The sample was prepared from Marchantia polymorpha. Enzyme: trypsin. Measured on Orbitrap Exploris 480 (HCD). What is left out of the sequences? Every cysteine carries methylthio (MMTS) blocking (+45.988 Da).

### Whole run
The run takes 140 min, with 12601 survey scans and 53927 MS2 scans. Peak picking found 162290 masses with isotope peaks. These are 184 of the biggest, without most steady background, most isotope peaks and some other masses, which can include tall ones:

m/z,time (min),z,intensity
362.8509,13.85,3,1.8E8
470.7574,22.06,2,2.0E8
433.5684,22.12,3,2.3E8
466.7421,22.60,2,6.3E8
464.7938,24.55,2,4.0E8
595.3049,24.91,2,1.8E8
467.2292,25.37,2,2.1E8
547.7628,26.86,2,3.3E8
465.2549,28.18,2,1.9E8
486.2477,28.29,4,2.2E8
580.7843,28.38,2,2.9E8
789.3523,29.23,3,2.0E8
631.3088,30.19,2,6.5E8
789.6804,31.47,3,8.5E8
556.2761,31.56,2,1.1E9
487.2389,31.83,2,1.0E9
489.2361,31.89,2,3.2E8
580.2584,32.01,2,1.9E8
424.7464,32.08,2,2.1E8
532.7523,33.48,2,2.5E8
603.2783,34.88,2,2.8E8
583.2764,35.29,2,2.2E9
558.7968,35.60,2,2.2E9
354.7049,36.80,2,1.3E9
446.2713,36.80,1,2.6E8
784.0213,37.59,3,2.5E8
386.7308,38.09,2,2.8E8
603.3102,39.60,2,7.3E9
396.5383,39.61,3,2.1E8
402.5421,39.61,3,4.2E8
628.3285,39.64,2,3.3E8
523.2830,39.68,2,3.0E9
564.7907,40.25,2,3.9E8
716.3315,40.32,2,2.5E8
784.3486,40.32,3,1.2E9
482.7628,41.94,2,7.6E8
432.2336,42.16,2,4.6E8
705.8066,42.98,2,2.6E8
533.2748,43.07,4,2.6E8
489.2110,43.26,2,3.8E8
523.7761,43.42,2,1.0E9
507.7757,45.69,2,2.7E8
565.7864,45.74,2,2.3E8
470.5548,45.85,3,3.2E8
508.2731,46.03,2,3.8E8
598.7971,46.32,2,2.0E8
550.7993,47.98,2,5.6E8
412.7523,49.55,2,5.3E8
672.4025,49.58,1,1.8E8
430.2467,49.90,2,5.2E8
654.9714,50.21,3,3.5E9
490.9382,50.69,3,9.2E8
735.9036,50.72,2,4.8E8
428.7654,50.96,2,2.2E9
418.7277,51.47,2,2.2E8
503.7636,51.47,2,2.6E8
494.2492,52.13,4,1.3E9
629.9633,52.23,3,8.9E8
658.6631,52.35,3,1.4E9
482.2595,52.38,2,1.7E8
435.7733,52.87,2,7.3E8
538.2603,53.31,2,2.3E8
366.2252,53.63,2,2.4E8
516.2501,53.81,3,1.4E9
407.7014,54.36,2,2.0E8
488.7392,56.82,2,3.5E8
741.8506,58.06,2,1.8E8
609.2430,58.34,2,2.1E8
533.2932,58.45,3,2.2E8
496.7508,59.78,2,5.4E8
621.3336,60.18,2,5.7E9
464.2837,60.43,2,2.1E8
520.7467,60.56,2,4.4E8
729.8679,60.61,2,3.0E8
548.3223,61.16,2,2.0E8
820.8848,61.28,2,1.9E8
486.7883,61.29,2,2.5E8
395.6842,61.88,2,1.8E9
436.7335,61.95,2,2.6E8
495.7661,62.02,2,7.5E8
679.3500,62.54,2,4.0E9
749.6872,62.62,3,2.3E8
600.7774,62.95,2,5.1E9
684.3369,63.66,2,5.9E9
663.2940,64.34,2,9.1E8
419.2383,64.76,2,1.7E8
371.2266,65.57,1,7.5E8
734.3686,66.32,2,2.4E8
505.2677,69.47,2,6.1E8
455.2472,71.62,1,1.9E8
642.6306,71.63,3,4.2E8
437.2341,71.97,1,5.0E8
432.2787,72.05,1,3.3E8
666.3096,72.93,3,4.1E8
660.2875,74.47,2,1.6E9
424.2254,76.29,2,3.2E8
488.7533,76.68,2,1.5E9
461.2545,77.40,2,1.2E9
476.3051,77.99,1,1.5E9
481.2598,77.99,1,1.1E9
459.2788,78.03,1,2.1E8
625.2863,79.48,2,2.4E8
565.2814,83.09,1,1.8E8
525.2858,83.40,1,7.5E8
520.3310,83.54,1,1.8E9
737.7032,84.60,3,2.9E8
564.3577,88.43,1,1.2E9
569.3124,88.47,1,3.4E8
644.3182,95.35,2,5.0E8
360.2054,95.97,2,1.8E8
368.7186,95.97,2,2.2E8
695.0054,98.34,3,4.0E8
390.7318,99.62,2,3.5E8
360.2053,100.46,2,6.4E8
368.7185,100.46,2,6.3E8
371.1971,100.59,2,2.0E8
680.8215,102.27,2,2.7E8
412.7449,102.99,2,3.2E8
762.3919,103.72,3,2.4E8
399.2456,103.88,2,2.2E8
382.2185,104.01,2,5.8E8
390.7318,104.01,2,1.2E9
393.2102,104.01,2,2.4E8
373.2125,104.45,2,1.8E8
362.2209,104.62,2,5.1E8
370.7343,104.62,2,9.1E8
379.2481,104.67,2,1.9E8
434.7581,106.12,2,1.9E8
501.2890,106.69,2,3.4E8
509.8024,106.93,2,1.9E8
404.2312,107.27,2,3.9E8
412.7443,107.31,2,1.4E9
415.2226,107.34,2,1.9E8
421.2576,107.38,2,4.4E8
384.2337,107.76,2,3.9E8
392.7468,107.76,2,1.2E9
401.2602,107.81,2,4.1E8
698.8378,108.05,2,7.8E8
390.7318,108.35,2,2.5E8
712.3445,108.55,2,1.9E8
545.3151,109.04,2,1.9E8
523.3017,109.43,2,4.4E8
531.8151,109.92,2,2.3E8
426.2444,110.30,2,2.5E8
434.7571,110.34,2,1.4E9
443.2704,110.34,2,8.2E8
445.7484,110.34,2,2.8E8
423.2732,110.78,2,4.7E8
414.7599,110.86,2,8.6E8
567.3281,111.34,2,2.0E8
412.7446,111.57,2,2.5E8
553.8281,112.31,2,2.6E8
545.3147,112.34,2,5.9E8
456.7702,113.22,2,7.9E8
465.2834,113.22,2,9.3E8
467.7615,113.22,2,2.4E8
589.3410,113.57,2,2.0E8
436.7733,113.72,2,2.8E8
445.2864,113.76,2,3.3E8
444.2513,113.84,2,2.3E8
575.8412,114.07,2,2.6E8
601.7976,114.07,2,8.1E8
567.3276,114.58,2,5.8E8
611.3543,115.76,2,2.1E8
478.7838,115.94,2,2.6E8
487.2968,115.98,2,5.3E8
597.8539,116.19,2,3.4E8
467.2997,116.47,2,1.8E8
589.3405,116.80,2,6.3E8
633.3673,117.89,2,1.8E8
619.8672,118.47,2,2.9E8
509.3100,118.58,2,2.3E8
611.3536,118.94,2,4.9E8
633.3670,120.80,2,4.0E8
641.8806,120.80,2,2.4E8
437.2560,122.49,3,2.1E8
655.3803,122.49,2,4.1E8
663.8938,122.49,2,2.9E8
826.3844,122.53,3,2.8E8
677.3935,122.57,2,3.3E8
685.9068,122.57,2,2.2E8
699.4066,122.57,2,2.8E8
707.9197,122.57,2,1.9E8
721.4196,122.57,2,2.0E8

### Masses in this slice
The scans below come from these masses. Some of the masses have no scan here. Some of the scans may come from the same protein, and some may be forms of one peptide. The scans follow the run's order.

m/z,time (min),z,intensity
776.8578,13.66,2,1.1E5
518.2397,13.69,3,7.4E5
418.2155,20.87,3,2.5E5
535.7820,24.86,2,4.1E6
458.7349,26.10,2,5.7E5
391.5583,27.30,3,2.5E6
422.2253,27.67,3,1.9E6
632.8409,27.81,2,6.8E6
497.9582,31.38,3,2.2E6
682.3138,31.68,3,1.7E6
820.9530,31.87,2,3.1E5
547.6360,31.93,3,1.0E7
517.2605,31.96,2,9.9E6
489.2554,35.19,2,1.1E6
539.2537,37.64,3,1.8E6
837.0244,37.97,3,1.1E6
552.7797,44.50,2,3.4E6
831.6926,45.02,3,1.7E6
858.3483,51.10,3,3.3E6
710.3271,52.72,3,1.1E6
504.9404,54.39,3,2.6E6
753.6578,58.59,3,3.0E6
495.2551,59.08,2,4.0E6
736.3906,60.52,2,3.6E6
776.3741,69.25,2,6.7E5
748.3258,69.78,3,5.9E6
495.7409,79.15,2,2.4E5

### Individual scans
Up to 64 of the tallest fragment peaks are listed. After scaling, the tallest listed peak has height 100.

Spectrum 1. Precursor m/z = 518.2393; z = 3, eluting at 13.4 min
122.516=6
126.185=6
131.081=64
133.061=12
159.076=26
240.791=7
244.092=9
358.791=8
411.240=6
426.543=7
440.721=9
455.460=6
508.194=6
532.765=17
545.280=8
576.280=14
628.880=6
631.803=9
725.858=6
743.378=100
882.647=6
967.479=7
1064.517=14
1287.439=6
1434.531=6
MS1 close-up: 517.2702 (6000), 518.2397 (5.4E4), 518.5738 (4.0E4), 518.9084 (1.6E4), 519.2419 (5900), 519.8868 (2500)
Shortlist:
- SADQSPSHPTGNQAR [0.99]
Protein: RIN4 pathogenic type III effector avirulence factor Avr cleavage site domain-containing protein (AXG93_4689s1490, A0A176WMZ1)
Peak labels: y5 at 545.280, y7 at 743.378, y8^2 at 440.721, y9 at 967.479, y10 at 1064.517, y10^2 at 532.765, y11^2 at 576.280, b2 at 159.076, y12-NH3^2 at 631.803, a2 at 131.081, internal DQ at 244.092

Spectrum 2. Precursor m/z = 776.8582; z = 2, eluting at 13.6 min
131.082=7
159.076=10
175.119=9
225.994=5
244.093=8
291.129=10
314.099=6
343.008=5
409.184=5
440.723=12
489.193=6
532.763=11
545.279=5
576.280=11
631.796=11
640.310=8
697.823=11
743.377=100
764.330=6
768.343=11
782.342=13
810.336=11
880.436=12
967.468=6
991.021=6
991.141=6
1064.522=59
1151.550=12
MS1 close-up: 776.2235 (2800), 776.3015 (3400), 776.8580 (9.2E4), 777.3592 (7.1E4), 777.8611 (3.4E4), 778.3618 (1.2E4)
Same neutral mass as scan 1, in a different charge state and at about the same time. Recurring here: scan 1's b2, y5, y7, y8^2, y9, y10, y10^2 and y11^2.
Shortlist:
- SADQSPSHPTGNQAR [0.99]
Protein: RIN4 pathogenic type III effector avirulence factor Avr cleavage site domain-containing protein (AXG93_4689s1490, A0A176WMZ1)
Peak labels: y1 at 175.119, y5 at 545.279, y7 at 743.377, y8 at 880.436, y8^2 at 440.723, y9 at 967.468, y10 at 1064.522, y10^2 at 532.763, y11 at 1151.550, y11^2 at 576.280, y12^2 at 640.310, y13^2 at 697.823, b2 at 159.076, b5 at 489.193, b8 at 810.336, y12-NH3^2 at 631.796, a2 at 131.082, a8 at 782.342, precursor-NH3^2 at 768.343, internal DQ at 244.093, internal SPSH at 409.184

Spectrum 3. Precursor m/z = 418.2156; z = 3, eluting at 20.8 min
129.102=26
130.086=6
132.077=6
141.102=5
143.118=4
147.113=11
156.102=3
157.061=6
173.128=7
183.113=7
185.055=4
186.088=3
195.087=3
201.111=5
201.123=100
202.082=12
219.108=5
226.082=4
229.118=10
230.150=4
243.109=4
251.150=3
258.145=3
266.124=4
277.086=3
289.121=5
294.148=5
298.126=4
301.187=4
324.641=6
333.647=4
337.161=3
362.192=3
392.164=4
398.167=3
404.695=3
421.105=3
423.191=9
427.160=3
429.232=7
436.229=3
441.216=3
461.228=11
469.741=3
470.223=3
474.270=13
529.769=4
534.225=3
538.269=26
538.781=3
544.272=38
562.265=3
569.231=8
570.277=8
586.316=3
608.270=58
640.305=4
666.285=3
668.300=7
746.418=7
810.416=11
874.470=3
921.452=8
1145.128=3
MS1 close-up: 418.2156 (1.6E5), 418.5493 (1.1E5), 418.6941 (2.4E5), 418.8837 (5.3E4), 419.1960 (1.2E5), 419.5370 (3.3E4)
Shortlist:
- ISNQGSKPFM[Oxidation]K [0.99]
Protein: ATP-dependent RNA helicase (Mp_5g03860, A0AAF6BEP4)
Peak labels: y1 at 147.113, y2 at 294.148, y3 at 441.216, y4 at 538.269, y7 at 810.416, y8^2 at 469.741, y10^2 at 570.277, b2 at 201.123, y1-H2O at 129.102, y1-NH3 at 130.086, y2-CH4SO at 230.150, y4-CH4SO at 474.270, y7-CH4SO at 746.418, y8-NH3 at 921.452, y8-NH3^2 at 461.228, b2-H2O at 183.113, a2 at 173.128, internal PFM[Oxidation] at 392.164

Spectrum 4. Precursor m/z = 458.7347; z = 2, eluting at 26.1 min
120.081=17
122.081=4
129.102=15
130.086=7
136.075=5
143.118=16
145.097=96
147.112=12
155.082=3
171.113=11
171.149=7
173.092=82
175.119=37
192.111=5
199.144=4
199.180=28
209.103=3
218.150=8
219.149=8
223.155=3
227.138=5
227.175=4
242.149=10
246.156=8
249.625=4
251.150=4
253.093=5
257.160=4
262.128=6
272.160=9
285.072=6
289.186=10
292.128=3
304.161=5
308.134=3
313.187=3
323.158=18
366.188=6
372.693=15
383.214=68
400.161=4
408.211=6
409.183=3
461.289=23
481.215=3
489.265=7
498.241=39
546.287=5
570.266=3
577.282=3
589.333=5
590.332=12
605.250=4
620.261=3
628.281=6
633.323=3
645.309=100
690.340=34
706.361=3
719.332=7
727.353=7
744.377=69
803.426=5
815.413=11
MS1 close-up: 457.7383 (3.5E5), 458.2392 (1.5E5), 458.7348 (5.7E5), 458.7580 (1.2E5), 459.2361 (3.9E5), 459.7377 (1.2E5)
Shortlist:
- TAVFDHAR [0.99]
Protein: RIN4 pathogenic type III effector avirulence factor Avr cleavage site domain-containing protein (AXG93_4689s1490, A0A176WMZ1)
Peak labels: y1 at 175.119, y2 at 246.156, y3 at 383.214, y4 at 498.241, y4^2 at 249.625, y5 at 645.309, y5^2 at 323.158, y6 at 744.377, y6^2 at 372.693, y7 at 815.413, y7^2 at 408.211, b2 at 173.092, b3 at 272.160, y3-NH3 at 366.188, y4-NH3 at 481.215, y5-NH3 at 628.281, y6-NH3 at 727.353, b2-H2O at 155.082, a2 at 145.097, internal AV-CO at 143.118, internal AV at 171.113, internal HA at 209.103, internal DH at 253.093, internal FDH at 400.161, immonium F at 120.081

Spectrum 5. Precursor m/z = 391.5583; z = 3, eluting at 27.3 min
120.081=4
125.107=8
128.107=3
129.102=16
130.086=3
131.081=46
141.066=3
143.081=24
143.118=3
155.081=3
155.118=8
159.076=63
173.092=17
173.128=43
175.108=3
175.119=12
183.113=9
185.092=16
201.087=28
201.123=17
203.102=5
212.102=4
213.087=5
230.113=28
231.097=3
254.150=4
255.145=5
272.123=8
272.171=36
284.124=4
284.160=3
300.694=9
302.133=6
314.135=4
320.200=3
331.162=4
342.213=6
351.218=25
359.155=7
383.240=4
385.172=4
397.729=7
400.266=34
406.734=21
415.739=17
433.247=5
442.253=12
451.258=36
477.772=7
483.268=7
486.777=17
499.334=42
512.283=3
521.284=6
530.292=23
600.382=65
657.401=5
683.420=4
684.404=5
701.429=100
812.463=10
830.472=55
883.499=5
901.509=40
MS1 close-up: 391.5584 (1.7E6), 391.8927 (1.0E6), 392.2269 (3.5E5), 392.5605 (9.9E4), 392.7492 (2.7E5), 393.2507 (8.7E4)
Shortlist:
- LSAAETTVKPR [0.99]
Protein: ATP-dependent RNA helicase (Mp_5g03860, A0AAF6BEP4)
Peak labels: y1 at 175.119, y2 at 272.171, y3 at 400.266, y4 at 499.334, y5 at 600.382, y5^2 at 300.694, y6 at 701.429, y6^2 at 351.218, y7 at 830.472, y7^2 at 415.739, y9^2 at 486.777, y10^2 at 530.292, b2 at 201.123, y2-NH3 at 255.145, y3-NH3 at 383.240, y6-H2O at 683.420, y6-NH3 at 684.404, y6-H2O^2 at 342.213, y7-H2O at 812.463, y7-H2O^2 at 406.734, y9-H2O^2 at 477.772, y10-H2O^2 at 521.284, b2-H2O at 183.113, b3-H2O at 254.150, a2 at 173.128, internal SA-CO at 131.081, internal SA-H2O at 141.066, internal AA at 143.081, internal SA at 159.076, internal AE-CO at 173.092, internal TT-CO at 175.108, internal TT-H2O at 185.092, internal AE at 201.087, internal TT at 203.102, internal SAA-H2O at 212.102, internal ET-H2O at 213.087, internal SAA at 230.113, internal ET at 231.097, internal AAE at 272.123, internal AET-H2O at 284.124, internal AET at 302.133, internal SAAE at 359.155

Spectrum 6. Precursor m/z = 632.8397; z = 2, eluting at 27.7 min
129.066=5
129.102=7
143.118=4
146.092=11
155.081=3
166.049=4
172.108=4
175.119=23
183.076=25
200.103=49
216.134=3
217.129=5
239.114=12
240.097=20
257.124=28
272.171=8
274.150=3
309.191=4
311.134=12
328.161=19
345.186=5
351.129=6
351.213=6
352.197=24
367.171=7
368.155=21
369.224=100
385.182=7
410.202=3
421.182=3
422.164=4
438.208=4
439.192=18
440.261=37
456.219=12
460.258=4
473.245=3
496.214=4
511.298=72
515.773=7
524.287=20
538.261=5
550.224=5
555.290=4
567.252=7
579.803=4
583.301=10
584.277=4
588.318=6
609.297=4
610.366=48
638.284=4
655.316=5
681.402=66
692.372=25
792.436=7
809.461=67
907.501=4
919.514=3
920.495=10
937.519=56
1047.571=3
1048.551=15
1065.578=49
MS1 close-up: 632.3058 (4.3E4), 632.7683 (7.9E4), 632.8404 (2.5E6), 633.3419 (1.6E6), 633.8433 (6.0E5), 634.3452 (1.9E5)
Shortlist:
- AQQQQAVAAPPR [0.99]
Protein: RIN4 pathogenic type III effector avirulence factor Avr cleavage site domain-containing protein (AXG93_4689s1490, A0A176WMZ1)
Peak labels: y1 at 175.119, y2 at 272.171, y3 at 369.224, y4 at 440.261, y5 at 511.298, y6 at 610.366, y7 at 681.402, y8 at 809.461, y9 at 937.519, y10 at 1065.578, b2 at 200.103, b3 at 328.161, b4 at 456.219, b5 at 584.277, b6 at 655.316, y3-H2O at 351.213, y3-NH3 at 352.197, y8-NH3 at 792.436, y9-NH3 at 920.495, y10-NH3 at 1048.551, b2-NH3 at 183.076, b3-NH3 at 311.134, b4-H2O at 438.208, b4-NH3 at 439.192, b5-NH3 at 567.252, b6-NH3 at 638.284, a2 at 172.108, internal QQ at 257.124, internal QQQ at 385.182

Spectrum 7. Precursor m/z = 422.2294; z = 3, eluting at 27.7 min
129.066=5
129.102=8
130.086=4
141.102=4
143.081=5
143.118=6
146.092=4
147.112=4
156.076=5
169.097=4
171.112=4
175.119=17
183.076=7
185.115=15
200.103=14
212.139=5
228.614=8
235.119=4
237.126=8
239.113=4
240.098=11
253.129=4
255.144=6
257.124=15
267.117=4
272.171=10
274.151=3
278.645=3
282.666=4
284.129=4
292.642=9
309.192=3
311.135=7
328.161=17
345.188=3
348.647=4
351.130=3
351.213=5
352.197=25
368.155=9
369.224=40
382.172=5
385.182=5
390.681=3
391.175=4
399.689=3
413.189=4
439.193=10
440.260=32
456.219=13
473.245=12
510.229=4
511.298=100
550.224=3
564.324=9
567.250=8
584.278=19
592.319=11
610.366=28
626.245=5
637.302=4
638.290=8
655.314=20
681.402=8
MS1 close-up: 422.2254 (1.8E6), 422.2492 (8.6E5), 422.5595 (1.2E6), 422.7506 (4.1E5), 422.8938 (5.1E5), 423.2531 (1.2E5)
Same neutral mass as scan 6, at another charge and at about the same time. Shared peaks include scan 6's b6, y1, y2, y3, y4, y5, y6 and y7.
Shortlist:
- AQQQQAVAAPPR [0.99]
Protein: RIN4 pathogenic type III effector avirulence factor Avr cleavage site domain-containing protein (AXG93_4689s1490, A0A176WMZ1)
Peak labels: y1 at 175.119, y2 at 272.171, y3 at 369.224, y3^2 at 185.115, y4 at 440.260, y5 at 511.298, y6 at 610.366, y7 at 681.402, b2 at 200.103, b3 at 328.161, b4 at 456.219, b5 at 584.278, b6 at 655.314, y2-NH3 at 255.144, y3-H2O at 351.213, y3-NH3 at 352.197, b2-NH3 at 183.076, b3-NH3 at 311.135, b4-NH3 at 439.193, b5-NH3 at 567.250, b6-H2O at 637.302, b6-NH3 at 638.290, internal AP-CO at 141.102, internal AA at 143.081, internal AV-CO at 143.118, internal AP at 169.097, internal AV at 171.112, internal QQ at 257.124, internal QQQ at 385.182

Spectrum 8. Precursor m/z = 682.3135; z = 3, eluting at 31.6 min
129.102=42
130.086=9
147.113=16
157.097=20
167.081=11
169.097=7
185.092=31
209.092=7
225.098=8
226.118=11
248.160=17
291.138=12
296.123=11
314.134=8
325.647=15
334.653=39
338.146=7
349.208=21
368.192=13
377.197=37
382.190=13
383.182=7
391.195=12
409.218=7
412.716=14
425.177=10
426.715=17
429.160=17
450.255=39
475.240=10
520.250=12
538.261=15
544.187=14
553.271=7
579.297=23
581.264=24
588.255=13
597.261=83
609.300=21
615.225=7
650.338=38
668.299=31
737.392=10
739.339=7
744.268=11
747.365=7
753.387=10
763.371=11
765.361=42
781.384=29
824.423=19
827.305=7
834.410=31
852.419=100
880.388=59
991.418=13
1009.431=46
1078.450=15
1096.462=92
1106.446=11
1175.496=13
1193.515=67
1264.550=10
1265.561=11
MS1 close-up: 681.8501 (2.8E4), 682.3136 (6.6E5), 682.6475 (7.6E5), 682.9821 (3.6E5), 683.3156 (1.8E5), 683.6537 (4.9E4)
Shortlist:
- DKAEHSLAPSEDDAETTTK [0.99]
Protein: ATP-dependent RNA helicase (Mp_5g03860, A0AAF6BEP4)
Peak labels: y1 at 147.113, y2 at 248.160, y3 at 349.208, y4 at 450.255, y5 at 579.297, y6 at 650.338, y7 at 765.361, y7^2 at 383.182, y8 at 880.388, y9 at 1009.431, y10 at 1096.462, y11 at 1193.515, y11^2 at 597.261, y12 at 1264.550, b5 at 581.264, b5^2 at 291.138, b6 at 668.299, b6^2 at 334.653, b7 at 781.384, b7^2 at 391.195, b8 at 852.419, b8^2 at 426.715, b9^2 at 475.240, y1-H2O at 129.102, y1-NH3 at 130.086, y9-H2O at 991.418, y10-H2O at 1078.450, y11-H2O at 1175.496, y11-H2O^2 at 588.255, b2-H2O at 226.118, b6-H2O^2 at 325.647, b7-H2O at 763.371, b7-H2O^2 at 382.190, b8-H2O at 834.410, a5 at 553.271, a7 at 753.387, a8 at 824.423, internal PS-CO at 157.097, internal PS-H2O at 167.081, internal AP at 169.097, internal PS at 185.092, internal HS at 225.098, internal PSE-H2O at 296.123, internal PSE at 314.134, internal AEH at 338.146, internal HSLA at 409.218, internal AEHS at 425.177, internal PSED at 429.160, internal PSEDD at 544.187, internal PSEDDA at 615.225, y12 iso1 at 1265.561

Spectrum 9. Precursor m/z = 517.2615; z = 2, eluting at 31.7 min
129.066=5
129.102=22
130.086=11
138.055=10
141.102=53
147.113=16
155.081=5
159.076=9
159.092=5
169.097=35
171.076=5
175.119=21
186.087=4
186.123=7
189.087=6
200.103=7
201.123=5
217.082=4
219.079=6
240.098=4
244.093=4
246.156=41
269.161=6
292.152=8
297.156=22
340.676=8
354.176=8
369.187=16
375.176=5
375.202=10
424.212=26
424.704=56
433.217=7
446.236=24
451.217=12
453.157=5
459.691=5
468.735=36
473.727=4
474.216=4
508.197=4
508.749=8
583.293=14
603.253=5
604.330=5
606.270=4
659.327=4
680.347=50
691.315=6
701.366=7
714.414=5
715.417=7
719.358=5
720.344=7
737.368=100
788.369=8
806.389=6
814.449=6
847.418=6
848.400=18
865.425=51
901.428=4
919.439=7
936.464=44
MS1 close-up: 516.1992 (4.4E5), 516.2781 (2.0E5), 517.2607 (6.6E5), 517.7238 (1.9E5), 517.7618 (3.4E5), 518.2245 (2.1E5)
Shortlist:
- PAQGPHAEAR [0.99]
Protein: RIN4 pathogenic type III effector avirulence factor Avr cleavage site domain-containing protein (AXG93_4689s1490, A0A176WMZ1)
Peak labels: y1 at 175.119, y2 at 246.156, y3 at 375.202, y4 at 446.236, y5 at 583.293, y5^2 at 292.152, y6 at 680.347, y6^2 at 340.676, y7 at 737.368, y7^2 at 369.187, y8 at 865.425, y8^2 at 433.217, y9 at 936.464, y9^2 at 468.735, b2 at 169.097, b3 at 297.156, b4 at 354.176, b7 at 659.327, b8 at 788.369, y7-H2O at 719.358, y7-NH3 at 720.344, y8-H2O at 847.418, y8-NH3 at 848.400, y8-H2O^2 at 424.212, y8-NH3^2 at 424.704, y9-NH3 at 919.439, a2 at 141.102, a3 at 269.161, precursor-NH3^2 at 508.749, internal GP at 155.081, internal QG at 186.087, internal AQ at 200.103

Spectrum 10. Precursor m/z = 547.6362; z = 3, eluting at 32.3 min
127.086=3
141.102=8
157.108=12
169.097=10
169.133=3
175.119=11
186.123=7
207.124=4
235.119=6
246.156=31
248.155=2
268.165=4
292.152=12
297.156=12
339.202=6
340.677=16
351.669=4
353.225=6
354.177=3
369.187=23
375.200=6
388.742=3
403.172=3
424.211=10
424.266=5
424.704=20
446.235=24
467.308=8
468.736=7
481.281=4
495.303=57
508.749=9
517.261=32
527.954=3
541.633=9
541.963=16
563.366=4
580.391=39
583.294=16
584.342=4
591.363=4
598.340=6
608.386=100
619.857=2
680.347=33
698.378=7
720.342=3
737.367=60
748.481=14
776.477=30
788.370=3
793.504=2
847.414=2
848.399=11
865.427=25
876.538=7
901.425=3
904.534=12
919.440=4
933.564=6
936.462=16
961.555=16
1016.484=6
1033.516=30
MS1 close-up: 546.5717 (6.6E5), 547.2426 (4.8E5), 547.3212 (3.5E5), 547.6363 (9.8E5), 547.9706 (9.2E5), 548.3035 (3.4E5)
Relative to scan 9, the neutral mass is about 607.38 Da heavier. The two peak together, so the shorter may have broken off the longer in the ion source. Recurring here: that scan's y5^2, y6, y6^2, y7, y7^2, y8, y9 and y9^2. Moved by the same mass: that scan's b2 to 776.477 (b8 here), b3 to 904.534 (b9 here), b4 to 961.555 (b10 here).
Shortlist:
- RPVAAIPAQGPHAEAR [0.99]
Protein: RIN4 pathogenic type III effector avirulence factor Avr cleavage site domain-containing protein (AXG93_4689s1490, A0A176WMZ1)
Peak labels: y1 at 175.119, y2 at 246.156, y3 at 375.200, y4 at 446.235, y5 at 583.294, y5^2 at 292.152, y6 at 680.347, y6^2 at 340.677, y7 at 737.367, y7^2 at 369.187, y8 at 865.427, y9 at 936.462, y9^2 at 468.736, y10 at 1033.516, y10^2 at 517.261, b4 at 424.266, b5 at 495.303, b5^2 at 248.155, b6 at 608.386, b8 at 776.477, b8^2 at 388.742, b9 at 904.534, b10 at 961.555, b10^2 at 481.281, b12^2 at 598.340, b14^2 at 698.378, y1-H2O at 157.108, y7-NH3 at 720.342, y8-H2O at 847.414, y8-NH3 at 848.399, y8-H2O^2 at 424.211, y8-NH3^2 at 424.704, y9-NH3 at 919.440, y10-NH3 at 1016.484, y10-NH3^2 at 508.749, b6-NH3 at 591.363, a5 at 467.308, a6 at 580.391, a8 at 748.481, a9 at 876.538, a10 at 933.564, precursor-H2O^3 at 541.633, precursor-NH3^3 at 541.963, internal PA-CO at 141.102, internal PA at 169.097, internal PH-CO at 207.124, internal PH at 235.119, internal PVA at 268.165, internal PAQ at 297.156, internal PVAA at 339.202, internal PAQG at 354.177

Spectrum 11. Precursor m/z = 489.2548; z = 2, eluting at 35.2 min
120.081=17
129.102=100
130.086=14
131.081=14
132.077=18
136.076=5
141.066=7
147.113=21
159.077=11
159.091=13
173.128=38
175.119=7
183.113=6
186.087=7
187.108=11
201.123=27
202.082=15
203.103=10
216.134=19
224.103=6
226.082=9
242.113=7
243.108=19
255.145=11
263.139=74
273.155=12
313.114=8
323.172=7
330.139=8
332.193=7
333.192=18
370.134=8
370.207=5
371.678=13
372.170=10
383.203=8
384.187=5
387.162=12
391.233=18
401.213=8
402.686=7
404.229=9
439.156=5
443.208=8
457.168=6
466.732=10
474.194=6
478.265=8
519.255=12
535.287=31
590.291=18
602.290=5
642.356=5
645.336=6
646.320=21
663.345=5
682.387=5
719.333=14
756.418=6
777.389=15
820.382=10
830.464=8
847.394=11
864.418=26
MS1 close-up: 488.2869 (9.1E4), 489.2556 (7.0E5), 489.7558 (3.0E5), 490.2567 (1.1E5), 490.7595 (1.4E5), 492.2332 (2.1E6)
Compared with scan 3, this peptide measures about 275.13 Da lighter. Recurring here: that scan's b2. Moved by the same mass: that scan's y4 to 263.139 (y2 here), y7 to 535.287 (y5 here).
Shortlist:
- ISNQGSKPF [0.99]
Protein: ATP-dependent RNA helicase (Mp_5g03860, A0AAF6BEP4)
Peak labels: y2 at 263.139, y3 at 391.233, y4 at 478.265, y5 at 535.287, y6 at 663.345, y7 at 777.389, y8 at 864.418, b2 at 201.123, y6-H2O at 645.336, y6-NH3 at 646.320, y6-H2O^2 at 323.172, y8-NH3 at 847.394, b2-H2O at 183.113, a2 at 173.128, internal GSK-H2O at 255.145, internal GSK at 273.155, internal SNQ at 330.139, internal GSKP at 370.207, internal SNQG at 387.162, internal QGSK at 401.213, immonium F at 120.081

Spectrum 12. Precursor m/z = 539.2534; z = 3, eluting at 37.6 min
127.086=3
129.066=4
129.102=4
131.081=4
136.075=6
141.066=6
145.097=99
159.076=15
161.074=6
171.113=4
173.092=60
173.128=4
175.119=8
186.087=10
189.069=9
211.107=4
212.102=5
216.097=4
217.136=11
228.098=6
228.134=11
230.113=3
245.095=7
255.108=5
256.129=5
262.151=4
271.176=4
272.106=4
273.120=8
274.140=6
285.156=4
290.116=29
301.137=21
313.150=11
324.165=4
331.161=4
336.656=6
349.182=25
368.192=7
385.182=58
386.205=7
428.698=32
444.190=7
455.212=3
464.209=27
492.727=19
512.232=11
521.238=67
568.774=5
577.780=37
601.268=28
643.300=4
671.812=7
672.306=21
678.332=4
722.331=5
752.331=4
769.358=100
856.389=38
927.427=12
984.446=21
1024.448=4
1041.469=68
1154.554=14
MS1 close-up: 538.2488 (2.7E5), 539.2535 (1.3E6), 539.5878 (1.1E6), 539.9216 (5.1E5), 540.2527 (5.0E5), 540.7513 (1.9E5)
Shortlist:
- TATGMLGGASPAHDSSR [0.99]
Protein: RIN4 pathogenic type III effector avirulence factor Avr cleavage site domain-containing protein (AXG93_4689s1490, A0A176WMZ1)
Peak labels: y1 at 175.119, y2 at 262.151, y3 at 349.182, y4 at 464.209, y5 at 601.268, y5^2 at 301.137, y6 at 672.306, y6^2 at 336.656, y7 at 769.358, y7^2 at 385.182, y8 at 856.389, y8^2 at 428.698, y9 at 927.427, y10 at 984.446, y10^2 at 492.727, y11 at 1041.469, y11^2 at 521.238, y12 at 1154.554, y12^2 at 577.780, y13^2 at 643.300, y14^2 at 671.812, y15^2 at 722.331, b2 at 173.092, b3 at 274.140, b4 at 331.161, y7-NH3 at 752.331, y9-H2O^2 at 455.212, y11-NH3 at 1024.448, y11-H2O^2 at 512.232, y12-H2O^2 at 568.774, b3-H2O at 256.129, b4-H2O at 313.150, b5-H2O at 444.190, a2 at 145.097, internal GA at 129.066, internal TG-CO at 131.081, internal TG-H2O at 141.066, internal TG at 159.076, internal GM-CO at 161.074, internal LG at 171.113, internal GGA at 186.087, internal GM at 189.069, internal ATG-H2O at 212.102, internal GAS at 216.097, internal LGG at 228.134, internal ATG at 230.113, internal TGM-H2O at 272.106, internal GGAS at 273.120, internal TGM at 290.116

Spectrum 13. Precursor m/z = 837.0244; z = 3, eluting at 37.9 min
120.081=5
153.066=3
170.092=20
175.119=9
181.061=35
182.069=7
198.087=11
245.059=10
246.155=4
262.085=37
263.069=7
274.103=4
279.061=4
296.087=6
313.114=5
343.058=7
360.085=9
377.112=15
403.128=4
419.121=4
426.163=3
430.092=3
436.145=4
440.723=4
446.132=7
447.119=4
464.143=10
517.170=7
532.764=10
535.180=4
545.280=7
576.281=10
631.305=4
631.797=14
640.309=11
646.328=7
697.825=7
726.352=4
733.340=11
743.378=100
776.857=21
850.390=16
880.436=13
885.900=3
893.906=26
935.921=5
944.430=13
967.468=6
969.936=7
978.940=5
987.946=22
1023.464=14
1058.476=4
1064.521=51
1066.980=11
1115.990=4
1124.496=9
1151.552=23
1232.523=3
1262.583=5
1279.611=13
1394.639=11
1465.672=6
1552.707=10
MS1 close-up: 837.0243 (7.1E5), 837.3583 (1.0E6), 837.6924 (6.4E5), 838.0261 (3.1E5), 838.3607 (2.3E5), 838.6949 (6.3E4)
Against scan 2, the neutral mass is about 956.35 Da heavier. The peaks in common include scan 2's y8^2, y9, y10, y10^2, y11, y11^2, y12^2 and y13^2.
Shortlist:
- NM[Oxidation]DSASTSFSADQSPSHPTGNQAR [0.99]
Protein: RIN4 pathogenic type III effector avirulence factor Avr cleavage site domain-containing protein (AXG93_4689s1490, A0A176WMZ1)
Peak labels: y1 at 175.119, y2 at 246.155, y5 at 545.280, y6 at 646.328, y7 at 743.378, y8 at 880.436, y8^2 at 440.723, y9 at 967.468, y10 at 1064.521, y10^2 at 532.764, y11 at 1151.552, y11^2 at 576.281, y12 at 1279.611, y12^2 at 640.309, y13 at 1394.639, y13^2 at 697.825, y14 at 1465.672, y14^2 at 733.340, y15 at 1552.707, y15^2 at 776.857, y16^2 at 850.390, y17^2 at 893.906, y18^2 at 944.430, y19^2 at 987.946, y20^2 at 1023.464, y21^2 at 1066.980, y22^2 at 1124.496, b2 at 262.085, b3 at 377.112, b4 at 464.143, b5 at 535.180, y7-NH3 at 726.352, y12-NH3 at 1262.583, y12-H2O^2 at 631.305, y12-NH3^2 at 631.797, y18-NH3^2 at 935.921, y19-H2O^2 at 978.940, y21-NH3^2 at 1058.476, y22-NH3^2 at 1115.990, b2-CH4SO at 198.087, b2-NH3 at 245.059, b3-CH4SO at 313.114, b3-NH3 at 360.085, b4-H2O at 446.132, b4-NH3 at 447.119, b5-H2O at 517.170, a4 at 436.145, internal M[Oxidation]D at 263.069, internal DSA at 274.103, immonium F at 120.081

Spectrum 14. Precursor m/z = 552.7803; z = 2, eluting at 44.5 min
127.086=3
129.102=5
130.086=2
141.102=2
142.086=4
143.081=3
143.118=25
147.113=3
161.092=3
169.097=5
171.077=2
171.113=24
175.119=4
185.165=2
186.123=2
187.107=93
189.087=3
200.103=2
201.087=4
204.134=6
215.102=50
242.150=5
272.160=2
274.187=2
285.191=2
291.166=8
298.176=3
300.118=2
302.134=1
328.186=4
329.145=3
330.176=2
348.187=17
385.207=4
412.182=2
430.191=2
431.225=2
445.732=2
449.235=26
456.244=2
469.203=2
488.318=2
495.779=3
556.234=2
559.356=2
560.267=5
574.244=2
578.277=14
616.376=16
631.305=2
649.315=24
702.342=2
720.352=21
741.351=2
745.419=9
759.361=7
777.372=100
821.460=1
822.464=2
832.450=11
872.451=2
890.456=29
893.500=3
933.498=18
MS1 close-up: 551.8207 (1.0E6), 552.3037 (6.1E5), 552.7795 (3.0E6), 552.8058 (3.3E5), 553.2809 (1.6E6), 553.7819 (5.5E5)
Shortlist:
- DVIGAAETGSGK [0.99]
Protein: ATP-dependent RNA helicase (Mp_5g03860, A0AAF6BEP4)
Peak labels: y1 at 147.113, y2 at 204.134, y3 at 291.166, y4 at 348.187, y5 at 449.235, y6 at 578.277, y7 at 649.315, y8 at 720.352, y9 at 777.372, y10 at 890.456, y10^2 at 445.732, b2 at 215.102, b3 at 328.186, b4 at 385.207, b5 at 456.244, y1-H2O at 129.102, y1-NH3 at 130.086, y2-H2O at 186.123, y4-H2O at 330.176, y5-H2O at 431.225, y6-H2O at 560.267, y7-H2O at 631.305, y8-H2O at 702.342, y9-H2O at 759.361, y10-H2O at 872.451, a2 at 187.107, internal AA at 143.081, internal IG-CO at 143.118, internal IG at 171.113, internal GAA at 200.103, internal AE at 201.087, internal IGA at 242.150, internal AET at 302.134, internal GAAE at 329.145

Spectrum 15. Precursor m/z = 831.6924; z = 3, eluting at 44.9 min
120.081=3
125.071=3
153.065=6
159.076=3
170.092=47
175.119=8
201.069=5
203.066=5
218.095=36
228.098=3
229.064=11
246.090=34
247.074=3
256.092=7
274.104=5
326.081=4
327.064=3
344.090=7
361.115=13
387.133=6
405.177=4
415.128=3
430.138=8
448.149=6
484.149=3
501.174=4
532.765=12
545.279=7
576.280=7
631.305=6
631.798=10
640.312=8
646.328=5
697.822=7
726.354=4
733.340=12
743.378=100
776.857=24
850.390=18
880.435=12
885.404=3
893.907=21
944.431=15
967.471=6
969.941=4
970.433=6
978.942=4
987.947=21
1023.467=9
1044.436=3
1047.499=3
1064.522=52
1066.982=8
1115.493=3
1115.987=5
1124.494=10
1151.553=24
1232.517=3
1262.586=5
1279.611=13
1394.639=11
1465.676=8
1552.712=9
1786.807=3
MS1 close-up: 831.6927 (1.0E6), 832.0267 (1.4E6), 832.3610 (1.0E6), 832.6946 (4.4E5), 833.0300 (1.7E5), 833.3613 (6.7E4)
Against scan 13, the neutral mass is about 16.00 Da lighter. Recurring here: scan 13's y15^2, y16^2, y17^2, y18^2, y19^2, y20^2, y21^2 and y22^2. Shifted by that mass: scan 13's b2 to 246.090, b3 to 361.115, b4 to 448.149.
Shortlist:
- NMDSASTSFSADQSPSHPTGNQAR [0.99]
Protein: RIN4 pathogenic type III effector avirulence factor Avr cleavage site domain-containing protein (AXG93_4689s1490, A0A176WMZ1)
Peak labels: y1 at 175.119, y5 at 545.279, y6 at 646.328, y7 at 743.378, y8 at 880.435, y9 at 967.471, y10 at 1064.522, y10^2 at 532.765, y11 at 1151.553, y11^2 at 576.280, y12 at 1279.611, y12^2 at 640.312, y13 at 1394.639, y13^2 at 697.822, y14 at 1465.676, y14^2 at 733.340, y15 at 1552.712, y15^2 at 776.857, y16^2 at 850.390, y17 at 1786.807, y17^2 at 893.907, y18^2 at 944.431, y19^2 at 987.947, y20^2 at 1023.467, y21^2 at 1066.982, y22^2 at 1124.494, b2 at 246.090, b3 at 361.115, b4 at 448.149, y7-NH3 at 726.354, y10-NH3 at 1047.499, y12-NH3 at 1262.586, y12-H2O^2 at 631.305, y12-NH3^2 at 631.798, y19-H2O^2 at 978.942, y22-H2O^2 at 1115.493, y22-NH3^2 at 1115.987, b2-NH3 at 229.064, b3-NH3 at 344.090, b4-H2O at 430.138, b5-H2O at 501.174, a2 at 218.095, internal SA at 159.076, internal DS at 203.066, internal MD at 247.074, internal DSA-H2O at 256.092, internal DSA at 274.104, immonium F at 120.081

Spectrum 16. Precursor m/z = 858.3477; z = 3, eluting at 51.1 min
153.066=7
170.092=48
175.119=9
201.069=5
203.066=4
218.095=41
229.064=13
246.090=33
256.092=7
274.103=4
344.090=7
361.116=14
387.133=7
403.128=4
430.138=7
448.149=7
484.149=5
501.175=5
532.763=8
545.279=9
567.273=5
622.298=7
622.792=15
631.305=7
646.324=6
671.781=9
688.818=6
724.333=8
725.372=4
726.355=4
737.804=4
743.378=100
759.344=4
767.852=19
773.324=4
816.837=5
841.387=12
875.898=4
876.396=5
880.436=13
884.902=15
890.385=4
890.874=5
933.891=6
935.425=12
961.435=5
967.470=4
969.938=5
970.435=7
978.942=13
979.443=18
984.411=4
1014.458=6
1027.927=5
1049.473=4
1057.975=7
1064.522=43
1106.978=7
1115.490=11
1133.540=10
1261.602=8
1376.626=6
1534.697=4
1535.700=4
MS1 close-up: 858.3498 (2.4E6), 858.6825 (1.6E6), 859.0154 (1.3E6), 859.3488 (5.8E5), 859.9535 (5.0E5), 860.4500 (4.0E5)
Against scan 15, this peptide measures about 79.97 Da heavier. The peaks in common include scan 15's y1, y5, y6, y7, y8, y9, y10 and y10^2. Shifted by that mass, divided by the ion's charge: scan 15's y13^2 to 737.804, y14^2 to 773.324, y15^2 to 816.837, y17^2 to 933.891, y18^2 to 984.411.
Shortlist:
- NMDSASTSFSADQS[Phospho]PSHPTGNQAR [0.99]
Protein: RIN4 pathogenic type III effector avirulence factor Avr cleavage site domain-containing protein (AXG93_4689s1490, A0A176WMZ1)
Peak labels: y1 at 175.119, y5 at 545.279, y6 at 646.324, y7 at 743.378, y8 at 880.436, y9 at 967.470, y10 at 1064.522, y10^2 at 532.763, y13^2 at 737.804, y14^2 at 773.324, y15^2 at 816.837, y17^2 at 933.891, y18^2 at 984.411, y19^2 at 1027.927, b2 at 246.090, b3 at 361.116, b4 at 448.149, y7-H2O at 725.372, y7-NH3 at 726.355, y11-H3PO4 at 1133.540, y11-H3PO4^2 at 567.273, y12-H3PO4 at 1261.602, y12-H3PO4^2 at 631.305, y12-NH3^2 at 671.781, y13-H3PO4 at 1376.626, y13-H3PO4^2 at 688.818, y14-H3PO4^2 at 724.333, y15-H3PO4 at 1534.697, y15-H3PO4^2 at 767.852, y16-H3PO4^2 at 841.387, y17-H3PO4^2 at 884.902, y18-H3PO4^2 at 935.425, y19-H3PO4^2 at 978.942, y20-H3PO4^2 at 1014.458, y21-H3PO4^2 at 1057.975, y22-H3PO4^2 at 1115.490, b2-NH3 at 229.064, b3-NH3 at 344.090, b4-H2O at 430.138, b5-H2O at 501.175, a2 at 218.095, internal DS at 203.066, internal DSA-H2O at 256.092, internal DSA at 274.103, y19-H3PO4^2 iso1 at 979.443, y15-H3PO4 iso1 at 1535.700

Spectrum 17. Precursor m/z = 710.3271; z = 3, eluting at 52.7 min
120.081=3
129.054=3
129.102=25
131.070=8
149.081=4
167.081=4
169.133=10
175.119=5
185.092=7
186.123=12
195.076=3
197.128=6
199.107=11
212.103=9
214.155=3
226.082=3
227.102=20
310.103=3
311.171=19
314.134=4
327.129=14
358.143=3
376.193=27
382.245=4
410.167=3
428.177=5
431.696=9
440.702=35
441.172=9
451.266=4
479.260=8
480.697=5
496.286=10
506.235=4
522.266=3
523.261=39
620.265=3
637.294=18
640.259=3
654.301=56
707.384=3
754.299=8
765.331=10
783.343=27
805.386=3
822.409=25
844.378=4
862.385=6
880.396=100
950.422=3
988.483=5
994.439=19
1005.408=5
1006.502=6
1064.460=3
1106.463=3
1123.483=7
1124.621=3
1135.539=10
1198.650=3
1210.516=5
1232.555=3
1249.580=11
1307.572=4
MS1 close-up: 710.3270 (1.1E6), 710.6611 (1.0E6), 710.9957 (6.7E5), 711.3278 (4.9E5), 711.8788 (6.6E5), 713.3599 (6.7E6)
Shortlist:
- GKPVNPNDPSENPEMFGGSR [0.99]
Protein: RIN4 pathogenic type III effector avirulence factor Avr cleavage site domain-containing protein (AXG93_4689s1490, A0A176WMZ1)
Peak labels: y1 at 175.119, y4 at 376.193, y5 at 523.261, y6 at 654.301, y7 at 783.343, y8 at 880.396, y8^2 at 440.702, y9 at 994.439, y10 at 1123.483, y11 at 1210.516, y12 at 1307.572, b2 at 186.123, b4 at 382.245, b5 at 496.286, b7 at 707.384, b8 at 822.409, b10 at 1006.502, b11 at 1135.539, b12 at 1249.580, y5-NH3 at 506.235, y7-H2O at 765.331, y8-H2O at 862.385, y8-H2O^2 at 431.696, y10-NH3 at 1106.463, b5-NH3 at 479.260, b8-NH3 at 805.386, b10-H2O at 988.483, b12-NH3 at 1232.555, internal PS-H2O at 167.081, internal PV-CO at 169.133, internal PS at 185.092, internal PV at 197.128, internal PE-CO at 199.107, internal NP at 212.103, internal PE at 227.102, internal PVN at 311.171, internal PSE at 314.134, internal PND at 327.129, internal PEM at 358.143, internal PSEN at 428.177, internal NPND at 441.172, internal PVNPN at 522.266, internal PVNPND at 637.294, internal PNDPSE at 640.259, immonium F at 120.081

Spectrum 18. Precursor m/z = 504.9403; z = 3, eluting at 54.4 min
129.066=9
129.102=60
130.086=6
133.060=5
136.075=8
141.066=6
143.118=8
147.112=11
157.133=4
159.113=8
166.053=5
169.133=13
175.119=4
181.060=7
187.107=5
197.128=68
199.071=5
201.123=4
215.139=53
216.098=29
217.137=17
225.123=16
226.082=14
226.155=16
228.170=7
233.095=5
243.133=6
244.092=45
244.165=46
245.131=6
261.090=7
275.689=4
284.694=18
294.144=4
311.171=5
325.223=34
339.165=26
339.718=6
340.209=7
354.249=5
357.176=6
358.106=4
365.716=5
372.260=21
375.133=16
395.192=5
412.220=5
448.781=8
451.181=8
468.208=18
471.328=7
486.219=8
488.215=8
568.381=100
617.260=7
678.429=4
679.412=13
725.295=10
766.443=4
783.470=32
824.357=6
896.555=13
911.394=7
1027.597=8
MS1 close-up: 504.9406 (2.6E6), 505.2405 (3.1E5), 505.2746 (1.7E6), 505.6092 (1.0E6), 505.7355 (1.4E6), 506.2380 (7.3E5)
Shortlist:
- ELNEMLSQPVKPK [0.99]
Protein: ATP-dependent RNA helicase (Mp_5g03860, A0AAF6BEP4)
Peak labels: y1 at 147.112, y2 at 244.165, y3 at 372.260, y4 at 471.328, y5 at 568.381, y5^2 at 284.694, y7 at 783.470, y8 at 896.555, y8^2 at 448.781, y9 at 1027.597, b2 at 243.133, b3 at 357.176, b4 at 486.219, b5 at 617.260, y1-H2O at 129.102, y1-NH3 at 130.086, y2-H2O at 226.155, y3-H2O at 354.249, y6-NH3 at 679.412, y6-NH3^2 at 340.209, y7-NH3 at 766.443, b2-H2O at 225.123, b3-H2O at 339.165, b4-H2O at 468.208, a2 at 215.139, internal PV-CO at 169.133, internal PV at 197.128, internal LS at 201.123, internal SQ at 216.098, internal ML-CO at 217.137, internal NE-H2O at 226.082, internal VK at 228.170, internal EM-CO at 233.095, internal NE at 244.092, internal ML at 245.131, internal EM at 261.090, internal PVK at 325.223, internal NEM at 375.133, internal SQPV at 412.220, internal LNEM at 488.215

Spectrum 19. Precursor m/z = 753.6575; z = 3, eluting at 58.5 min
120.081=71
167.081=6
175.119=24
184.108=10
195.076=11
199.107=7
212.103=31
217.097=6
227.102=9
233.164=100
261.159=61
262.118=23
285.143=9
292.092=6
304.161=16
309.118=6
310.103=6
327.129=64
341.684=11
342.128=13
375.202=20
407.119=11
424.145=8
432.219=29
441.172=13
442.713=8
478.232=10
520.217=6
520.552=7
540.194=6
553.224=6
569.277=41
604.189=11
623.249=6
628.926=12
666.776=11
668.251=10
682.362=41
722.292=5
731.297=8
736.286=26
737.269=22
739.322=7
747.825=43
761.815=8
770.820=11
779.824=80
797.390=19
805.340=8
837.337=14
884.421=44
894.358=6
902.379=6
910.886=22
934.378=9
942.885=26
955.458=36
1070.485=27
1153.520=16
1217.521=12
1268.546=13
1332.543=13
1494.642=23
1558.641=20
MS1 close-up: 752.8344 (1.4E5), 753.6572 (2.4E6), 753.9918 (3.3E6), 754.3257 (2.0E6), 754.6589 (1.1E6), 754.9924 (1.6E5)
Shortlist:
- IFNPNDPEDM[Oxidation]DASDLHQER [0.99]
Protein: RIN4 pathogenic type III effector avirulence factor Avr cleavage site domain-containing protein (AXG93_4689s1490, A0A176WMZ1)
Peak labels: y1 at 175.119, y2 at 304.161, y3 at 432.219, y4 at 569.277, y4^2 at 285.143, y5 at 682.362, y5^2 at 341.684, y6 at 797.390, y7 at 884.421, y7^2 at 442.713, y8 at 955.458, y8^2 at 478.232, y9 at 1070.485, y10 at 1217.521, y11 at 1332.543, y11^2 at 666.776, y12^2 at 731.297, y13 at 1558.641, y13^2 at 779.824, y14^2 at 837.337, y15^2 at 894.358, y16^2 at 942.885, y16^3 at 628.926, b2 at 261.159, b3 at 375.202, y10-CH4SO at 1153.520, y11-CH4SO at 1268.546, y12-H2O^2 at 722.292, y13-CH4SO at 1494.642, y13-CH4SO^2 at 747.825, y13-H2O^2 at 770.820, y14-CH4SO^2 at 805.340, y16-CH4SO^2 at 910.886, y16-NH3^2 at 934.378, a2 at 233.164, internal NP-CO at 184.108, internal PE-CO at 199.107, internal NP at 212.103, internal PE at 227.102, internal FN at 262.118, internal PND at 327.129, internal DPE at 342.128, internal NPND at 441.172, internal PNDPE at 553.224, internal PEDM[Oxidation]D at 604.189, internal PNDPED at 668.251, immonium F at 120.081

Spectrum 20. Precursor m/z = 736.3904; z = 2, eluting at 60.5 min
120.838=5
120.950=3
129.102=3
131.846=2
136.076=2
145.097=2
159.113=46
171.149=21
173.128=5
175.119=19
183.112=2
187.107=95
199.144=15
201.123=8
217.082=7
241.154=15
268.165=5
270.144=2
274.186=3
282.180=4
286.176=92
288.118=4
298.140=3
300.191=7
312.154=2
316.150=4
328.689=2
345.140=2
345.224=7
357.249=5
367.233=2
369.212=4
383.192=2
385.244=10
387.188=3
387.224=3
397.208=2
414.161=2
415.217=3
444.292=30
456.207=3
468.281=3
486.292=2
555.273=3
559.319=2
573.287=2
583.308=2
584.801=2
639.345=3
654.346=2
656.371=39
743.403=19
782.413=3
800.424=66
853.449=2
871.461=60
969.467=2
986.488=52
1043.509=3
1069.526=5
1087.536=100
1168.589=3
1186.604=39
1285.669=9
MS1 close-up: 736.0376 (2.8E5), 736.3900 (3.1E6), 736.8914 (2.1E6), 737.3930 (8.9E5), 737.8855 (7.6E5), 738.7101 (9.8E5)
Shortlist:
- SVVVTDAGSPDVAVR [0.99]
Protein: ATP-dependent RNA helicase (Mp_5g03860, A0AAF6BEP4)
Peak labels: y1 at 175.119, y2 at 274.186, y3 at 345.224, y4 at 444.292, y5 at 559.319, y6 at 656.371, y7 at 743.403, y8 at 800.424, y9 at 871.461, y10 at 986.488, y11 at 1087.536, y12 at 1186.604, y13 at 1285.669, b2 at 187.107, b3 at 286.176, b4 at 385.244, b5 at 486.292, y6-NH3 at 639.345, y8-H2O at 782.413, y9-H2O at 853.449, y10-NH3 at 969.467, y11-H2O at 1069.526, y12-H2O at 1168.589, y12-H2O^2 at 584.801, b3-H2O at 268.165, b4-H2O at 367.233, b5-H2O at 468.281, b6-H2O at 583.308, b7-H2O at 654.346, a2 at 159.113, a4 at 357.249, internal VV-CO at 171.149, internal VT-CO at 173.128, internal VT-H2O at 183.112, internal VV at 199.144, internal VT at 201.123, internal TD at 217.082, internal VVT-H2O at 282.180, internal TDA at 288.118, internal VTD-H2O at 298.140, internal VVT at 300.191, internal PDV at 312.154, internal VTD at 316.150, internal TDAG at 345.140, internal PDVA at 383.192, internal VTDA at 387.188, internal VVTD at 415.217

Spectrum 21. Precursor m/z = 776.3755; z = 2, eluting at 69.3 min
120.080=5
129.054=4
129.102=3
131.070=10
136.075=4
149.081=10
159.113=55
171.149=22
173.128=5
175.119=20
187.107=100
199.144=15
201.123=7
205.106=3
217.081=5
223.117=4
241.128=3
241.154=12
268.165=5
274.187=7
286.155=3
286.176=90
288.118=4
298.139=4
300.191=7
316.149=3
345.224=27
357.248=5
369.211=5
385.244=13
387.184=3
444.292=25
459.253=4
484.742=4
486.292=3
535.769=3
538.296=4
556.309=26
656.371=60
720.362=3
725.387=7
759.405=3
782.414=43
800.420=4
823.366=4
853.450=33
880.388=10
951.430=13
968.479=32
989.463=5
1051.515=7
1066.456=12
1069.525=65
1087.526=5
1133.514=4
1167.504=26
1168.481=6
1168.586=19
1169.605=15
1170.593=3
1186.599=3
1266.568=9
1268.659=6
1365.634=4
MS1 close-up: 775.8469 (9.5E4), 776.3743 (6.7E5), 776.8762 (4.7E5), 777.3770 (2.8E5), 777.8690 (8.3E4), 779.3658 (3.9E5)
Against scan 20, the neutral mass is about 79.97 Da heavier. Shared peaks include that scan's b3, b4, b5, y1, y2, y3, y4 and y6. Shifted by that mass: that scan's y7 to 823.366, y8 to 880.388, y9 to 951.430, y10 to 1066.456, y11 to 1167.504.
Shortlist:
- SVVVTDAGS[Phospho]PDVAVR [0.99]
Protein: ATP-dependent RNA helicase (Mp_5g03860, A0AAF6BEP4)
Peak labels: y1 at 175.119, y2 at 274.187, y3 at 345.224, y4 at 444.292, y6 at 656.371, y7 at 823.366, y8 at 880.388, y9 at 951.430, y10 at 1066.456, y11 at 1167.504, y12 at 1266.568, y13 at 1365.634, b2 at 187.107, b3 at 286.176, b4 at 385.244, b5 at 486.292, y7-H3PO4 at 725.387, y8-H3PO4 at 782.414, y9-H3PO4 at 853.450, y10-H3PO4 at 968.479, y10-H3PO4^2 at 484.742, y11-H3PO4 at 1069.525, y12-H3PO4 at 1168.586, b3-H2O at 268.165, a2 at 159.113, a4 at 357.248, internal VV-CO at 171.149, internal VT-CO at 173.128, internal VV at 199.144, internal VT at 201.123, internal TD at 217.081, internal TDA at 288.118, internal VTD-H2O at 298.139, internal VVT at 300.191, internal VTD at 316.149, internal VTDA at 387.184

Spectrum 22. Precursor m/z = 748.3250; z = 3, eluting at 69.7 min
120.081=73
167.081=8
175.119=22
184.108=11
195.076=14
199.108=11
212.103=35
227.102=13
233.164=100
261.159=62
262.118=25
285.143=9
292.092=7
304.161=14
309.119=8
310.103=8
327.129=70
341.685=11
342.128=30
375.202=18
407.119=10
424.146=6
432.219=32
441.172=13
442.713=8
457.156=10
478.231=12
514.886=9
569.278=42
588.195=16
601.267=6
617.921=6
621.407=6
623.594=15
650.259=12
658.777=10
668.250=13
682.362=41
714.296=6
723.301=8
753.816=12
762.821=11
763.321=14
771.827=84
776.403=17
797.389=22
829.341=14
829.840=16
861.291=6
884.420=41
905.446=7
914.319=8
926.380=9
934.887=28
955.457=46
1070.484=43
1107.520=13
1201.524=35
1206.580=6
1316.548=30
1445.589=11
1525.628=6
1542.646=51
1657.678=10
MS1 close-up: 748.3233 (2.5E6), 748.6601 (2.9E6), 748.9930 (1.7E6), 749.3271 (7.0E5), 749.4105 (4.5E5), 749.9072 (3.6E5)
Against scan 19, the neutral mass is about 16.00 Da lighter. Recurring here: scan 19's y5, y5^2, y6, y7, y7^2, y8, y8^2 and y9. Shifted by that mass, divided by the ion's charge: that scan's y10 to 1201.524, y11 to 1316.548, y11^2 to 658.777, y12^2 to 723.301, y13 to 1542.646.
Shortlist:
- IFNPNDPEDMDASDLHQER [0.99]
Protein: RIN4 pathogenic type III effector avirulence factor Avr cleavage site domain-containing protein (AXG93_4689s1490, A0A176WMZ1)
Peak labels: y1 at 175.119, y2 at 304.161, y3 at 432.219, y4 at 569.278, y4^2 at 285.143, y5 at 682.362, y5^2 at 341.685, y6 at 797.389, y7 at 884.420, y7^2 at 442.713, y8 at 955.457, y8^2 at 478.231, y9 at 1070.484, y10 at 1201.524, y10^2 at 601.267, y11 at 1316.548, y11^2 at 658.777, y12 at 1445.589, y12^2 at 723.301, y13 at 1542.646, y13^2 at 771.827, y14 at 1657.678, y14^2 at 829.341, y16^2 at 934.887, y16^3 at 623.594, b2 at 261.159, b3 at 375.202, y12-H2O^2 at 714.296, y13-NH3 at 1525.628, y13-H2O^2 at 762.821, y13-NH3^2 at 763.321, y16-NH3^2 at 926.380, a2 at 233.164, internal NP-CO at 184.108, internal PE-CO at 199.108, internal NP at 212.103, internal PE at 227.102, internal FN at 262.118, internal PND at 327.129, internal DPE at 342.128, internal NPND at 441.172, internal DPED at 457.156, internal PEDMD at 588.195, internal PNDPED at 668.250, immonium F at 120.081, y14^2 iso1 at 829.840

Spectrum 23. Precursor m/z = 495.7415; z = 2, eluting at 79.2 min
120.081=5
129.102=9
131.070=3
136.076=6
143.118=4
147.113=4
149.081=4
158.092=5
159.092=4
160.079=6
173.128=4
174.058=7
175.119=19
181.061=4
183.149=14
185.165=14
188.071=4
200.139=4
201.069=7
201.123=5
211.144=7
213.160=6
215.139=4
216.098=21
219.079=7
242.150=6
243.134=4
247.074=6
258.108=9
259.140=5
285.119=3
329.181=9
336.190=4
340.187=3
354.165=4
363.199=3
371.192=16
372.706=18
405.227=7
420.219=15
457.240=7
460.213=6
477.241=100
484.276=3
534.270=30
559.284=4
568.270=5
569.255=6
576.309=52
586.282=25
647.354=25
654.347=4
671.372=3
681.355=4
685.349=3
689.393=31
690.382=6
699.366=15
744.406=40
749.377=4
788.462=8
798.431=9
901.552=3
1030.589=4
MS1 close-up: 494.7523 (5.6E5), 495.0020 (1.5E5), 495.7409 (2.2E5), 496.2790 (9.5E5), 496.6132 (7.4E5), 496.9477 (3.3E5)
Shortlist:
- MDPLEVMR [0.90]
Protein: ATP-dependent RNA helicase (Mp_5g03860, A0AAF6BEP4)
Peak labels: y1 at 175.119, y3 at 405.227, y4 at 534.270, y5 at 647.354, y6 at 744.406, y6^2 at 372.706, b2 at 247.074, y1-NH3 at 158.092, a2 at 219.079, internal PLE at 340.187
Probably mixed in: SQIQEIVLVGGSTR/3 at m/z 496.28, with b2 at 216.098, b3 at 329.181, y3 at 363.199, y4 at 420.219, b4 at 457.240, y5 at 477.241, y6 at 576.309, b5 at 586.282, y7 at 689.393, b6 at 699.366, y8 at 788.462, b7 at 798.431, y10 at 1030.589

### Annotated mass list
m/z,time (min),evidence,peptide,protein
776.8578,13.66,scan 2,SADQSPSHPTGNQAR,RIN4 pathogenic type III effector avirulence factor Avr cleavage site domain-containing protein (A0A176WMZ1)
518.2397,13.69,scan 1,SADQSPSHPTGNQAR,RIN4 pathogenic type III effector avirulence factor Avr cleavage site domain-containing protein (A0A176WMZ1)
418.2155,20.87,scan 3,ISNQGSKPFM[Oxidation]K,ATP-dependent RNA helicase (A0AAF6BEP4)
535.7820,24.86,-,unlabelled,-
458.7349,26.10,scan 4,TAVFDHAR,RIN4 pathogenic type III effector avirulence factor Avr cleavage site domain-containing protein (A0A176WMZ1)
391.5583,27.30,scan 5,LSAAETTVKPR,ATP-dependent RNA helicase (A0AAF6BEP4)
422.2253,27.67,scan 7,AQQQQAVAAPPR,RIN4 pathogenic type III effector avirulence factor Avr cleavage site domain-containing protein (A0A176WMZ1)
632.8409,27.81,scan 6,AQQQQAVAAPPR,RIN4 pathogenic type III effector avirulence factor Avr cleavage site domain-containing protein (A0A176WMZ1)
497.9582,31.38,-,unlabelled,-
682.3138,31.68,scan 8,DKAEHSLAPSEDDAETTTK,ATP-dependent RNA helicase (A0AAF6BEP4)
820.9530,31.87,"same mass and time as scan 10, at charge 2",RPVAAIPAQGPHAEAR,RIN4 pathogenic type III effector avirulence factor Avr cleavage site domain-containing protein (A0A176WMZ1)
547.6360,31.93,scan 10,RPVAAIPAQGPHAEAR,RIN4 pathogenic type III effector avirulence factor Avr cleavage site domain-containing protein (A0A176WMZ1)
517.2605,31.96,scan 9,PAQGPHAEAR,RIN4 pathogenic type III effector avirulence factor Avr cleavage site domain-containing protein (A0A176WMZ1)
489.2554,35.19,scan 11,ISNQGSKPF,ATP-dependent RNA helicase (A0AAF6BEP4)
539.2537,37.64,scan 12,TATGMLGGASPAHDSSR,RIN4 pathogenic type III effector avirulence factor Avr cleavage site domain-containing protein (A0A176WMZ1)
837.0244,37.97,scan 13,NM[Oxidation]DSASTSFSADQSPSHPTGNQAR,RIN4 pathogenic type III effector avirulence factor Avr cleavage site domain-containing protein (A0A176WMZ1)
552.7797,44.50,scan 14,DVIGAAETGSGK,ATP-dependent RNA helicase (A0AAF6BEP4)
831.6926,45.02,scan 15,NMDSASTSFSADQSPSHPTGNQAR,RIN4 pathogenic type III effector avirulence factor Avr cleavage site domain-containing protein (A0A176WMZ1)
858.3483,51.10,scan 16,NMDSASTSFSADQS[Phospho]PSHPTGNQAR,RIN4 pathogenic type III effector avirulence factor Avr cleavage site domain-containing protein (A0A176WMZ1)
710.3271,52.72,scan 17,GKPVNPNDPSENPEMFGGSR,RIN4 pathogenic type III effector avirulence factor Avr cleavage site domain-containing protein (A0A176WMZ1)
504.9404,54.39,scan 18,ELNEMLSQPVKPK,ATP-dependent RNA helicase (A0AAF6BEP4)
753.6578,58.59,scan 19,IFNPNDPEDM[Oxidation]DASDLHQER,RIN4 pathogenic type III effector avirulence factor Avr cleavage site domain-containing protein (A0A176WMZ1)
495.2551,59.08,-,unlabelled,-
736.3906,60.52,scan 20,SVVVTDAGSPDVAVR,ATP-dependent RNA helicase (A0AAF6BEP4)
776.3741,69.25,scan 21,SVVVTDAGS[Phospho]PDVAVR,ATP-dependent RNA helicase (A0AAF6BEP4)
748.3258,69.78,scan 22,IFNPNDPEDMDASDLHQER,RIN4 pathogenic type III effector avirulence factor Avr cleavage site domain-containing protein (A0A176WMZ1)
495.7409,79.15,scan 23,MDPLEVMR,ATP-dependent RNA helicase (A0AAF6BEP4)

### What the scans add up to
- Scans 1, 2, 4, 6, 7, 9, 10, 12, 13, 15, 16, 17, 19 and 22: 9 peptides of RIN4 pathogenic type III effector avirulence factor Avr cleavage site domain-containing protein (AXG93_4689s1490, A0A176WMZ1). These scans cover residues 22-29, 33-52, 62-80, 93-104, 113-128, 156-179 and 181-197 of its 425 residues.
- Scans 3, 5, 8, 11, 14, 18, 20, 21 and 23: 8 peptides of ATP-dependent RNA helicase (Mp_5g03860, A0AAF6BEP4). These scans cover residues 141-155, 326-337, 354-372, 540-550, 814-826 and 881-899 of its 908 residues.